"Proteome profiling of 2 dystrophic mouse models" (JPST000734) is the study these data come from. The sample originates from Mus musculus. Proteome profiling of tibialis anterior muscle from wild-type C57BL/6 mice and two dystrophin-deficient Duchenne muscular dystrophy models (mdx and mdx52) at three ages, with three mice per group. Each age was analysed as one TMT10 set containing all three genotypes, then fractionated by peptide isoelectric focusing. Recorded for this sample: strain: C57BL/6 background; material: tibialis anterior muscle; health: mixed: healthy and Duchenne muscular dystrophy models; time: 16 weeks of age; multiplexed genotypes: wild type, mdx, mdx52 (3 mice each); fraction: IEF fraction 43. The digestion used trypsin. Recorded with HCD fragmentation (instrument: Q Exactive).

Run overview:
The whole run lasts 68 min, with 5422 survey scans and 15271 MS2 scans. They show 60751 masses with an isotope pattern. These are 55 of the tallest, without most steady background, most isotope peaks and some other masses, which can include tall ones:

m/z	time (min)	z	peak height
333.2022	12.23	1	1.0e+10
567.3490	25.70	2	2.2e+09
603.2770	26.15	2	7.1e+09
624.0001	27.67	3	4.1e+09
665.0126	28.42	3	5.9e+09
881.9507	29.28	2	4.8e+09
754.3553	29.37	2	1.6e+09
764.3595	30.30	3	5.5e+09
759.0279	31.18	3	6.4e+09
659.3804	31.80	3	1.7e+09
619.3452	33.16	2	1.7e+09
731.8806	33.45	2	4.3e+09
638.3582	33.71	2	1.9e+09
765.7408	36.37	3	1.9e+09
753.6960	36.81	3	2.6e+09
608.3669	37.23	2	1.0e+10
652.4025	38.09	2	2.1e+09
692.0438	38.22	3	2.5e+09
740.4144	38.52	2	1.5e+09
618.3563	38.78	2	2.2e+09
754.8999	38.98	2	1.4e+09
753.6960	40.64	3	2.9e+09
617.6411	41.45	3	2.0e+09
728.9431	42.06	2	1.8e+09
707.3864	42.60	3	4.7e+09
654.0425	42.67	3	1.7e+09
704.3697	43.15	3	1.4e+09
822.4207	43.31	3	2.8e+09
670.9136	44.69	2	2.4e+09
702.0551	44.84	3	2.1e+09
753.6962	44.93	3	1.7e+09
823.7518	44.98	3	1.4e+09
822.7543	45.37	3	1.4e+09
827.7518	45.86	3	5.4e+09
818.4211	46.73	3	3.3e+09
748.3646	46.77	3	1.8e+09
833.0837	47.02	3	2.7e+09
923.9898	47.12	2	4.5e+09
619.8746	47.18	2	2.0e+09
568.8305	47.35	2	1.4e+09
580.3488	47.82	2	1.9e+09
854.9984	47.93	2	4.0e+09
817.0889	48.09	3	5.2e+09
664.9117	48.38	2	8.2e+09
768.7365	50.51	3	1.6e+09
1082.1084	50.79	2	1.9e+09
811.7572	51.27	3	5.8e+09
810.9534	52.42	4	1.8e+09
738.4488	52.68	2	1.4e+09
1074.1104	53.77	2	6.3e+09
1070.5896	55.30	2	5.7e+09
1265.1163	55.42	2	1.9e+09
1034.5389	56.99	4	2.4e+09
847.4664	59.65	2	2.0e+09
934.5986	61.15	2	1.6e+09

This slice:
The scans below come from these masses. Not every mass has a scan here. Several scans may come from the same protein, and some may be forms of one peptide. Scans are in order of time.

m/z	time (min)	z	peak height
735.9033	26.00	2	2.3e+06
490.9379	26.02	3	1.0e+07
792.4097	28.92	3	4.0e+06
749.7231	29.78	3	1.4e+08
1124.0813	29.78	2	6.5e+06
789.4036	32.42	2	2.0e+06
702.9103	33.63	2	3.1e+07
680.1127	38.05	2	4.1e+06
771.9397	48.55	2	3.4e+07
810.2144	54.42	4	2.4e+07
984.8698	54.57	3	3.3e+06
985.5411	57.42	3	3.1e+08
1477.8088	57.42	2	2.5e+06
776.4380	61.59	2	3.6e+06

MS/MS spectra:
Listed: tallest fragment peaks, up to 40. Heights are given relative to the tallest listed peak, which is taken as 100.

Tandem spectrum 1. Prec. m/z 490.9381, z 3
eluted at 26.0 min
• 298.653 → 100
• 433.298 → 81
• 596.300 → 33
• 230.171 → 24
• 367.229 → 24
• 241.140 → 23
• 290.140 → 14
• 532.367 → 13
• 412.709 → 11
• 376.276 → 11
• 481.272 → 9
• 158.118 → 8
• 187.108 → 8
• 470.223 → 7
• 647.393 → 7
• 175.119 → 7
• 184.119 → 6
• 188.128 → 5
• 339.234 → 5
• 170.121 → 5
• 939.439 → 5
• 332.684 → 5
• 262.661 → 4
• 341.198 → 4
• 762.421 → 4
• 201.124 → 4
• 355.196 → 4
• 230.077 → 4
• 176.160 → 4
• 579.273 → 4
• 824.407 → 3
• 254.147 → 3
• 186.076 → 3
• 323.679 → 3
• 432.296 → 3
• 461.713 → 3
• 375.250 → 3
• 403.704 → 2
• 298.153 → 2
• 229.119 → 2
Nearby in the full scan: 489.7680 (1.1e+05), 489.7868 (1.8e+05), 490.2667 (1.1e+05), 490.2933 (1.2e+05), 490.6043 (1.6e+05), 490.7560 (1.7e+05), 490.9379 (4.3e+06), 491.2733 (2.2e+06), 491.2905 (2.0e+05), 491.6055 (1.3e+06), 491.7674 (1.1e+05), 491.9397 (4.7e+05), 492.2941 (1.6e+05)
Peak identities: 376.276 = y1 +K[TMT6plex], 433.298 = y2 +G, 532.367 = y3 +V, 647.393 = y4 +D, 762.421 = y5 +D, 367.229 = b1 +[TMT6plex]-H, 184.119 = b1++, 481.272 = b2 +N, 241.140 = b2++, 596.300 = b3 +D, 298.653 = b3++, 355.196 = b4++ +L, 824.407 = b5 +D, 412.709 = b5++, 939.439 = b6 +D, 470.223 = b6++, 579.273 = b3-NH3, 290.140 = b3-NH3++, 403.704 = b5-H2O++, 461.713 = b6-NH3++, 339.234 = a1, 201.124 = int DL-CO, 229.119 = int DL, 230.077 = int ND, 230.171 = whole tag
Leading candidate: [TMT6plex]-HNDLDDVGK[TMT6plex]
Confidence: 0.99

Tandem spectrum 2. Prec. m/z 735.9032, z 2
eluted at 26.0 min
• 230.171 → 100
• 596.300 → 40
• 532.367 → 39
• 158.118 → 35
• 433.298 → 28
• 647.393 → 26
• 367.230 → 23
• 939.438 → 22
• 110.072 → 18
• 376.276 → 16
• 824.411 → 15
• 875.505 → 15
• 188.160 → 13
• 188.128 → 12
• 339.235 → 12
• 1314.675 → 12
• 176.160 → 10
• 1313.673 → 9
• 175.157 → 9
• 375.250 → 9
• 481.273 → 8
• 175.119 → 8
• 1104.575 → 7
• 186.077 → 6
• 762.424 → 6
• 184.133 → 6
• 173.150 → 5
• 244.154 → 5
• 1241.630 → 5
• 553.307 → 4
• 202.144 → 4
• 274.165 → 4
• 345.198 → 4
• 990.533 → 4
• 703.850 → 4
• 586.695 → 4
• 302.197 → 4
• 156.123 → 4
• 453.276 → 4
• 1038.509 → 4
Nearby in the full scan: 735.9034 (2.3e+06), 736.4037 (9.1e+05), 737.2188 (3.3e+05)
Same neutral mass as scan 1, at another charge and at about the same time. The peaks in common include that scan's b3, b5, b6, y1, y2, y3, y4 and y5.
Peak identities: 376.276 = y1 +K[TMT6plex], 433.298 = y2 +G, 532.367 = y3 +V, 647.393 = y4 +D, 762.424 = y5 +D, 875.505 = y6 +L, 990.533 = y7 +D, 1104.575 = y8 +N, 367.230 = b1 +[TMT6plex]-H, 481.273 = b2 +N, 596.300 = b3 +D, 824.411 = b5 +LD, 939.438 = b6 +D, 1038.509 = b7 +V, 339.235 = a1, 453.276 = a2, 110.072 = immonium H, 230.171 = whole tag
Leading candidate: [TMT6plex]-HNDLDDVGK[TMT6plex]
Confidence: 0.99

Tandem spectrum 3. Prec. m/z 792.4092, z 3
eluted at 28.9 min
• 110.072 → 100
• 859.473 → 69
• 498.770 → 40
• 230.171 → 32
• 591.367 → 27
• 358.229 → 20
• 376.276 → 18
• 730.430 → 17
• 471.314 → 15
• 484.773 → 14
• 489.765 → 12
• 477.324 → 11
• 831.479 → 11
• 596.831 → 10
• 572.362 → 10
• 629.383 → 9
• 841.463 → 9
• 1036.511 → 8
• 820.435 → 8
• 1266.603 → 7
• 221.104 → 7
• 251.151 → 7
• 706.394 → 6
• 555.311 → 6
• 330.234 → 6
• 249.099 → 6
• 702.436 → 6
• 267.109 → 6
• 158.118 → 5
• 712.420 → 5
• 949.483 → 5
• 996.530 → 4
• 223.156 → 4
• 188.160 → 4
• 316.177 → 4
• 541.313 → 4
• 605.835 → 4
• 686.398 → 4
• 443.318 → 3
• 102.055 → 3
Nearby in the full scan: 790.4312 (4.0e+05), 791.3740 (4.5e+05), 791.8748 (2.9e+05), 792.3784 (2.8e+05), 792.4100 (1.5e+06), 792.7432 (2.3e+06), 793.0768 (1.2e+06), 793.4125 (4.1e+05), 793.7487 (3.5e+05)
Peak identities: 376.276 = y1 +K[TMT6plex], 477.324 = y2 +T, 591.367 = y3 +N, 706.394 = y4 +D, 820.435 = y5 +N, 949.483 = y6 +E, 1036.511 = y7 +S, 1266.603 = y9 +TE, 358.229 = b1 +[TMT6plex]-Q, 471.314 = b2 +I, 572.362 = b3 +T, 629.383 = b4 +G, 730.430 = b5 +T, 859.473 = b6 +E, 996.530 = b7 +H, 498.770 = b7++, 555.311 = b8++ +L, 605.835 = b9++ +T, 712.420 = b5-H2O, 841.463 = b6-H2O, 489.765 = b7-H2O++, 596.831 = b9-H2O++, 330.234 = a1, 443.318 = a2, 702.436 = a5, 831.479 = a6, 223.156 = int HL-CO, 249.099 = int EH-H2O, 251.151 = int HL, 267.109 = int EH, 102.055 = immonium E, 110.072 = immonium H, 230.171 = whole tag
Leading candidate: [TMT6plex]-QITGTEHLTESENDNTK[TMT6plex]
Confidence: 0.99

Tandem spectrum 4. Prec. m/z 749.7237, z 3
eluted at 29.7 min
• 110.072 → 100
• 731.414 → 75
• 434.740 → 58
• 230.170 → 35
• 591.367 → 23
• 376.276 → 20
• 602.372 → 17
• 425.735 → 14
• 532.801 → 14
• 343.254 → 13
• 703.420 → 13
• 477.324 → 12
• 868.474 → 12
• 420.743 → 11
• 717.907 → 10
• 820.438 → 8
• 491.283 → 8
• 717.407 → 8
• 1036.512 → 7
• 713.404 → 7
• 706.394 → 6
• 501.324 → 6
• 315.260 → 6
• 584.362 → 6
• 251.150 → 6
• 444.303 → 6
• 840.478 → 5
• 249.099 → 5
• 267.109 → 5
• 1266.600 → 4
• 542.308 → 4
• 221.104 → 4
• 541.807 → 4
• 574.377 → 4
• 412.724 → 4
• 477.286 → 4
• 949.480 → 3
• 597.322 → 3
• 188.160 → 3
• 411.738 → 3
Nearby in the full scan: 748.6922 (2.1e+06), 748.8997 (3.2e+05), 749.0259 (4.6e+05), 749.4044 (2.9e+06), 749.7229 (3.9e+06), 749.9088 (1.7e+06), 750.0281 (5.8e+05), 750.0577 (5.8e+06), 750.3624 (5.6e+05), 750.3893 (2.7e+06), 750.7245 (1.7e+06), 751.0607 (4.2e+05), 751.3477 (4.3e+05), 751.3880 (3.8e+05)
Compared with scan 3, the neutral mass is about 128.06 Da lighter. Shared peaks include that scan's y1, y2, y3, y4, y5, y6, y7 and y9. Shifted by that mass: that scan's b2 to 343.254 (b1 here), b3 to 444.303 (b2 here), b4 to 501.324 (b3 here), b5 to 602.372 (b4 here), b6 to 731.414 (b5 here).
Peak identities: 376.276 = y1 +K[TMT6plex], 477.324 = y2 +T, 591.367 = y3 +N, 706.394 = y4 +D, 820.438 = y5 +N, 949.480 = y6 +E, 1036.512 = y7 +S, 1266.600 = y9 +TE, 343.254 = b1 +[TMT6plex]-I, 444.303 = b2 +T, 501.324 = b3 +G, 602.372 = b4 +T, 731.414 = b5 +E, 868.474 = b6 +H, 434.740 = b6++, 491.283 = b7++ +L, 541.807 = b8++ +T, 584.362 = b4-H2O, 713.404 = b5-H2O, 425.735 = b6-H2O++, 532.801 = b8-H2O++, 597.322 = b9-H2O++, 315.260 = a1, 574.377 = a4, 703.420 = a5, 840.478 = a6, 249.099 = int EH-H2O, 251.150 = int HL, 267.109 = int EH, 110.072 = immonium H, 230.170 = whole tag, 542.308 = b8++ M+1
Leading candidate: [TMT6plex]-ITGTEHLTESENDNTK[TMT6plex]
Confidence: 0.99

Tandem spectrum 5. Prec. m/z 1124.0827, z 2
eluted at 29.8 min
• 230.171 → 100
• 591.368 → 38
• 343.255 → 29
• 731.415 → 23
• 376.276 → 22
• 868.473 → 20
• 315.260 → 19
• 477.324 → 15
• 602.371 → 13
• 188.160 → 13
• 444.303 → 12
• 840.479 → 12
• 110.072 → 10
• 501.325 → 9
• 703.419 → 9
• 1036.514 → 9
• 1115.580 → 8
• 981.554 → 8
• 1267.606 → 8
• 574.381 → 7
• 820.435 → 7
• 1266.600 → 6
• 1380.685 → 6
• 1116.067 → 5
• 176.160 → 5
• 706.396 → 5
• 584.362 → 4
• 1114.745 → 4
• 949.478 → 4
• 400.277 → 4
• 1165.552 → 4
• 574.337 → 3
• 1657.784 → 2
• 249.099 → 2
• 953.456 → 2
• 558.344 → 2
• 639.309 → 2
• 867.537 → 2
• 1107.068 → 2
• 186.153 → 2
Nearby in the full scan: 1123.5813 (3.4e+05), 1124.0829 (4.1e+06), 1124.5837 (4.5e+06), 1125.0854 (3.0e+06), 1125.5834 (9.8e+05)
The same neutral mass as scan 4, in a different charge state and at about the same time. Recurring here: that scan's y1, y2, y3, y4, y5, y6, y7 and y9.
Peak identities: 376.276 = y1 +K[TMT6plex], 477.324 = y2 +T, 591.368 = y3 +N, 706.396 = y4 +D, 820.435 = y5 +N, 949.478 = y6 +E, 1036.514 = y7 +S, 1165.552 = y8 +E, 1266.600 = y9 +T, 343.255 = b1 +[TMT6plex]-I, 444.303 = b2 +T, 501.325 = b3 +G, 602.371 = b4 +T, 731.415 = b5 +E, 868.473 = b6 +H, 981.554 = b7 +L, 574.337 = y3-NH3, 584.362 = b4-H2O, 315.260 = a1, 574.381 = a4, 703.419 = a5, 840.479 = a6, 1115.580 = p-NH3++, 110.072 = immonium H, 230.171 = whole tag, 1267.606 = y9 M+1
Leading candidate: [TMT6plex]-ITGTEHLTESENDNTK[TMT6plex]
Confidence: 0.99

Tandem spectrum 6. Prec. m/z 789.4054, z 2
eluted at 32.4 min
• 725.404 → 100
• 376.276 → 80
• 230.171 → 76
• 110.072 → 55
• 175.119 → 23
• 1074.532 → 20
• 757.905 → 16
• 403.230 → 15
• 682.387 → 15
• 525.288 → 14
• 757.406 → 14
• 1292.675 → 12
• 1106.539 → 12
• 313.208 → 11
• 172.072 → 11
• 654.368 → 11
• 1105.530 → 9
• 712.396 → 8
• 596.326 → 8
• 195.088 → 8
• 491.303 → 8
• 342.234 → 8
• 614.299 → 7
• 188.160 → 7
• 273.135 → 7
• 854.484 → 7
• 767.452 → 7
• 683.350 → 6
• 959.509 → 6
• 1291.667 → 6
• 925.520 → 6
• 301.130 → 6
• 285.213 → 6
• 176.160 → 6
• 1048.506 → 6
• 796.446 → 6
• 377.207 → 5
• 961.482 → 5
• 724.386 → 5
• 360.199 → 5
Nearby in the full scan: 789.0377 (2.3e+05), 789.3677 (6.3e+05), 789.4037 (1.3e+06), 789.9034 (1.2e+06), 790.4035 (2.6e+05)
Peak identities: 376.276 = y1 +K[TMT6plex], 491.303 = y2 +D, 654.368 = y3 +Y, 767.452 = y4 +L, 854.484 = y5 +S, 925.520 = y6 +A, 377.207 = b1 +[TMT6plex]-M[Oxidation], 757.406 = p-CH4SO++, 230.171 = whole tag, 757.905 = p-CH4SO++ M+1
Leading candidate: [TMT6plex]-M[Oxidation]M[Oxidation]EASLYDK[TMT6plex]
Confidence: 0.99

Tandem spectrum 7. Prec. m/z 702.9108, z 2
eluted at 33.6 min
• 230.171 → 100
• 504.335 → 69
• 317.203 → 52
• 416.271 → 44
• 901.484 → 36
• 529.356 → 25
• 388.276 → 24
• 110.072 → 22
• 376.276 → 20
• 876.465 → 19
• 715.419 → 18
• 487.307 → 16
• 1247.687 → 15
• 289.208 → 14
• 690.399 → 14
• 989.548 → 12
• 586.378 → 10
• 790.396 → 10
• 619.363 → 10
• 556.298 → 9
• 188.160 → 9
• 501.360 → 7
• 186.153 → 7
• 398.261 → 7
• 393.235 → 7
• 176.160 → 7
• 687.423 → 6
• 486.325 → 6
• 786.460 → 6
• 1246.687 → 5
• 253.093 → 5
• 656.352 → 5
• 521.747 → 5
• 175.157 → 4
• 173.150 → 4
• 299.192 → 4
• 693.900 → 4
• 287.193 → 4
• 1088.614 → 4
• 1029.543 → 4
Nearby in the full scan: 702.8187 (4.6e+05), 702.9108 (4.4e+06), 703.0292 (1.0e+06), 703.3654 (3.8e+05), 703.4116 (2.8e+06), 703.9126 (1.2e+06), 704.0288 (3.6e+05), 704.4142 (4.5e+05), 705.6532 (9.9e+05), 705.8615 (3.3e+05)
Peak identities: 376.276 = y1 +K[TMT6plex], 504.335 = y2 +Q, 619.363 = y3 +D, 690.399 = y4 +A, 876.465 = y6 +GE, 989.548 = y7 +L, 1088.614 = y8 +V, 317.203 = b1 +[TMT6plex]-S, 416.271 = b2 +V, 529.356 = b3 +L, 586.378 = b4 +G, 715.419 = b5 +E, 786.460 = b6 +A, 901.484 = b7 +D, 1029.543 = b8 +Q, 486.325 = y2-H2O, 487.307 = y2-NH3, 398.261 = b2-H2O, 289.208 = a1, 388.276 = a2, 501.360 = a3, 687.423 = a5, 693.900 = p-H2O++, 230.171 = whole tag
Leading candidate: [TMT6plex]-SVLGEADQK[TMT6plex]
Confidence: 0.99

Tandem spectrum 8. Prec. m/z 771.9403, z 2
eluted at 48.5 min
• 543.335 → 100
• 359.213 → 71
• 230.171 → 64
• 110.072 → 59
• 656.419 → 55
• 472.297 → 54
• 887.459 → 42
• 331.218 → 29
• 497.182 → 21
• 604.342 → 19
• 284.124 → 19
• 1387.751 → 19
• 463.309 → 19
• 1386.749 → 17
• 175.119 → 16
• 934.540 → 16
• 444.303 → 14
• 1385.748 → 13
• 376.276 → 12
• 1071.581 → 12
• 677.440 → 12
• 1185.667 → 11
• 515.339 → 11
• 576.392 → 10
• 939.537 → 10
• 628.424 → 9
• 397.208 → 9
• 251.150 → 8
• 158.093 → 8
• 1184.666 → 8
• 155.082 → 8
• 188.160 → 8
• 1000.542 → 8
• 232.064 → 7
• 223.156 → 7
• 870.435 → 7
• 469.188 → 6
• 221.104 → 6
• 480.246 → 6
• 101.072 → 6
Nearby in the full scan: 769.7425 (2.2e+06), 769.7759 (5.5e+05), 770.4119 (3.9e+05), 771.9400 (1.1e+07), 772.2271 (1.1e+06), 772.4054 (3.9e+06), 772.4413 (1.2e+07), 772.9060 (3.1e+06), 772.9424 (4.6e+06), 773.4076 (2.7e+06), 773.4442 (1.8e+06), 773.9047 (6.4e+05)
Peak identities: 175.119 = y1 +R, 604.342 = y5, 887.459 = y8 +PGE, 1000.542 = y9 +L, 1071.581 = y10 +A, 1184.666 = y11 +L, 359.213 = b1 +[TMT6plex]-E, 472.297 = b2 +L, 543.335 = b3 +A, 656.419 = b4 +L, 939.537 = b7 +PGE, 158.093 = y1-NH3, 870.435 = y8-NH3, 331.218 = a1, 444.303 = a2, 515.339 = a3, 628.424 = a4, 155.082 = int PG, 284.124 = int PGE, 397.208 = int LPGE, 101.072 = immonium Q, 230.171 = whole tag, 1185.667 = y11 M+1
Leading candidate: [TMT6plex]-ELALPGELTQSR
Confidence: 0.99

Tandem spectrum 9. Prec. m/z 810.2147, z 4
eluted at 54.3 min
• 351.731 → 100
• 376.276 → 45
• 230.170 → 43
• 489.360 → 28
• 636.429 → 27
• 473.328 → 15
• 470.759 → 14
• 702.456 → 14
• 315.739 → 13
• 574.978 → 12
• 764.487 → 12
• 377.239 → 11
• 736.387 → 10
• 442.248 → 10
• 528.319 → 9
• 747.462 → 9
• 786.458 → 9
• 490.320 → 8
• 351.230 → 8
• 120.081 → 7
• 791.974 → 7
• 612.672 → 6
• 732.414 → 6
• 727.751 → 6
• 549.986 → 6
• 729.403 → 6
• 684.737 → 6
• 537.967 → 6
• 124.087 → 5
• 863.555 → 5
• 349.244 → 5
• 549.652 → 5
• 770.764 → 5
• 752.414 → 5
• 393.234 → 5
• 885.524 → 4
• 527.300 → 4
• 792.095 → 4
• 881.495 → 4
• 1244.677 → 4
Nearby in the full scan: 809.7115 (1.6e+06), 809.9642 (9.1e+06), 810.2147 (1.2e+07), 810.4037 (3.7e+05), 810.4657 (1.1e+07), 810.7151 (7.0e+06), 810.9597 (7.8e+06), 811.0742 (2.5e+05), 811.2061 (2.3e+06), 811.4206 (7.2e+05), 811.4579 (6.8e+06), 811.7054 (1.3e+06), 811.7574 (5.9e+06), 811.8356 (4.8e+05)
Peak identities: 376.276 = y1 +K[TMT6plex], 489.360 = y2 +L, 636.429 = y3 +F, 764.487 = y4 +Q, 863.555 = y5 +V, 702.456 = b2 +[TMT6plex]-K[TMT6plex]D, 351.731 = b2++, 549.652 = b8+++, 792.095 = b14+++, 747.462 = y4-NH3, 120.081 = immonium F, 230.170 = whole tag, 549.986 = b8+++ M+1
Leading candidate: [TMT6plex]-K[TMT6plex]DPEM[Oxidation]VK[TMT6plex]DIINEEEVQFLK[TMT6plex] isolated at M+1
Confidence: 0.80
Other candidates: [TMT6plex]-K[TMT6plex]DP[Oxidation]EMVK[TMT6plex]DIINEEEVQFLK[TMT6plex] isolated at M+1 0.10

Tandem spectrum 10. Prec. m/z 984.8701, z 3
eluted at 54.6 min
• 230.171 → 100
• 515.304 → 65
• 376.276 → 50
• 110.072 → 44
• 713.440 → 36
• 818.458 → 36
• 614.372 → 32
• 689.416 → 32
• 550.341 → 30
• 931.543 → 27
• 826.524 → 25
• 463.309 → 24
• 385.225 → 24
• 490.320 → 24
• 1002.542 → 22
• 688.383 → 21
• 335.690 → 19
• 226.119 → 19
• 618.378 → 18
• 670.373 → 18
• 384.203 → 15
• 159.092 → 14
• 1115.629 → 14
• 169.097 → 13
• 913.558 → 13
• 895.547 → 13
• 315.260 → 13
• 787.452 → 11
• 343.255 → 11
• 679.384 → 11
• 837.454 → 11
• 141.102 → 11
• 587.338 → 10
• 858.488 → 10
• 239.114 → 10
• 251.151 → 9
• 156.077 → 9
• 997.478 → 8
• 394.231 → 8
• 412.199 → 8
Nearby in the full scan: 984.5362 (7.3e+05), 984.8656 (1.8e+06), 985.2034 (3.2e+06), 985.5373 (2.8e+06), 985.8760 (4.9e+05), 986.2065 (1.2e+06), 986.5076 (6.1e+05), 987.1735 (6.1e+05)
Peak identities: 376.276 = y1 +K[TMT6plex], 490.320 = y2 +N, 618.378 = y3 +Q, 689.416 = y4 +A, 818.458 = y5 +E, 931.543 = y6 +L, 343.255 = b1 +[TMT6plex]-I, 515.304 = b3 +GD, 614.372 = b4 +V, 713.440 = b5 +V, 826.524 = b6 +L, 913.558 = b7 +S, 895.547 = b7-H2O, 315.260 = a1, 239.114 = int TH, 251.151 = int HL, 110.072 = immonium H, 230.171 = whole tag
Leading candidate: [TMT6plex]-IGDVVLSID[Dehydrated]GISAQGM[Oxidation]THLEAQNK[TMT6plex]
Confidence: 0.55
Other candidates: [TMT6plex]-IGDVVLSIDGIS[Dehydrated]AQGM[Oxidation]THLEAQNK[TMT6plex] 0.25

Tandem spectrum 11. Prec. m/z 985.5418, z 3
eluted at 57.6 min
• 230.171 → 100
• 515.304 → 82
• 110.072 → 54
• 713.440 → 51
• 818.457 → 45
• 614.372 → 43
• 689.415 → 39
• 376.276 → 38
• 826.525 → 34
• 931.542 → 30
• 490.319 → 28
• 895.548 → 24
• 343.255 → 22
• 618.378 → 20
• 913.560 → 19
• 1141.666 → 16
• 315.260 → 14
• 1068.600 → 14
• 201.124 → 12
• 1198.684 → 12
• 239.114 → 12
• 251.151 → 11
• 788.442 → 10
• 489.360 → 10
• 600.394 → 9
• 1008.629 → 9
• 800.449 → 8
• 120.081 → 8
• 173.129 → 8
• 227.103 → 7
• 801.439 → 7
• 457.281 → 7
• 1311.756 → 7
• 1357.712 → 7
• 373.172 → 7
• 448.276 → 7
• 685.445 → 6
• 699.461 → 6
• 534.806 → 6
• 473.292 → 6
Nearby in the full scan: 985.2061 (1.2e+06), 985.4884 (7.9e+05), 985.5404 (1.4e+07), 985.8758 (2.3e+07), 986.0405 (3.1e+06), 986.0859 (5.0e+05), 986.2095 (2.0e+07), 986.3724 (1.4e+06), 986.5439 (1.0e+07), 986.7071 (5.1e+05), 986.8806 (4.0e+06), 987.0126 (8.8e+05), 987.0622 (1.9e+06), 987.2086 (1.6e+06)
Peak identities: 376.276 = y1 +K[TMT6plex], 490.319 = y2 +N, 618.378 = y3 +Q, 689.415 = y4 +A, 818.457 = y5 +E, 931.542 = y6 +L, 1068.600 = y7 +H, 534.806 = y7++, 1357.712 = y10 +GMT, 343.255 = b1 +[TMT6plex]-I, 515.304 = b3 +GD, 614.372 = b4 +V, 713.440 = b5 +V, 826.525 = b6 +L, 913.560 = b7 +S, 1141.666 = b9 +ID, 1198.684 = b10 +G, 473.292 = y2-NH3, 800.449 = y5-H2O, 801.439 = y5-NH3, 895.548 = b7-H2O, 1008.629 = b8-H2O, 315.260 = a1, 685.445 = a5, 173.129 = int LS-CO, 201.124 = int LS, 239.114 = int TH, 251.151 = int HL, 373.172 = int SIDG, 110.072 = immonium H, 230.171 = whole tag
Leading candidate: [TMT6plex]-IGDVVLSIDGISAQGMTHLEAQNK[TMT6plex]
Confidence: 0.99

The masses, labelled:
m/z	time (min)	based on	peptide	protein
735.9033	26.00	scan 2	[TMT6plex]-HNDLDDVGK[TMT6plex]	Aars1
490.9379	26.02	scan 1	[TMT6plex]-HNDLDDVGK[TMT6plex]	Aars1
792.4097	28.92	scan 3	[TMT6plex]-QITGTEHLTESENDNTK[TMT6plex]	Pdlim5
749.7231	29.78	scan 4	[TMT6plex]-ITGTEHLTESENDNTK[TMT6plex]	Pdlim5
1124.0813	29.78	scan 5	[TMT6plex]-ITGTEHLTESENDNTK[TMT6plex]	Pdlim5
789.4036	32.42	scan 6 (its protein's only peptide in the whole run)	[TMT6plex]-M[Oxidation]M[Oxidation]EASLYDK[TMT6plex]	Dock4 (rests on one peptide)
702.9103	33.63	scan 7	[TMT6plex]-SVLGEADQK[TMT6plex]	Aars1
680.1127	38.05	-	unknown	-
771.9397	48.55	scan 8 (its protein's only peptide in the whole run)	[TMT6plex]-ELALPGELTQSR	Vps26a (rests on one peptide)
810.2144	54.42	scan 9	[TMT6plex]-K[TMT6plex]DPEM[Oxidation]VK[TMT6plex]DIINEEEVQFLK[TMT6plex] isolated at M+1 (site uncertain)	Aars1
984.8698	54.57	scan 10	[TMT6plex]-IGDVVLSID[Dehydrated]GISAQGM[Oxidation]THLEAQNK[TMT6plex] (uncertain)	Pdlim5, if the peptide is right
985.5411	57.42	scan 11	[TMT6plex]-IGDVVLSIDGISAQGMTHLEAQNK[TMT6plex]	Pdlim5
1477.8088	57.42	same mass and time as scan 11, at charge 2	[TMT6plex]-IGDVVLSIDGISAQGMTHLEAQNK[TMT6plex]	Pdlim5
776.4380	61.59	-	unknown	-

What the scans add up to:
- Scans 1, 2, 7 and 9: 3 peptides of Alanine--tRNA ligase, cytoplasmic (Aars1, Q8BGQ7). These scans cover residues 82-90, 366-384 and 617-625 of its 968 residues.
- Scans 3, 4, 5 and 11: 3 peptides of PDZ and LIM domain protein 5 (Pdlim5, Q8CI51). These scans cover residues 46-69 and 288-304 of its 591 residues. Scan 10 may belong here too.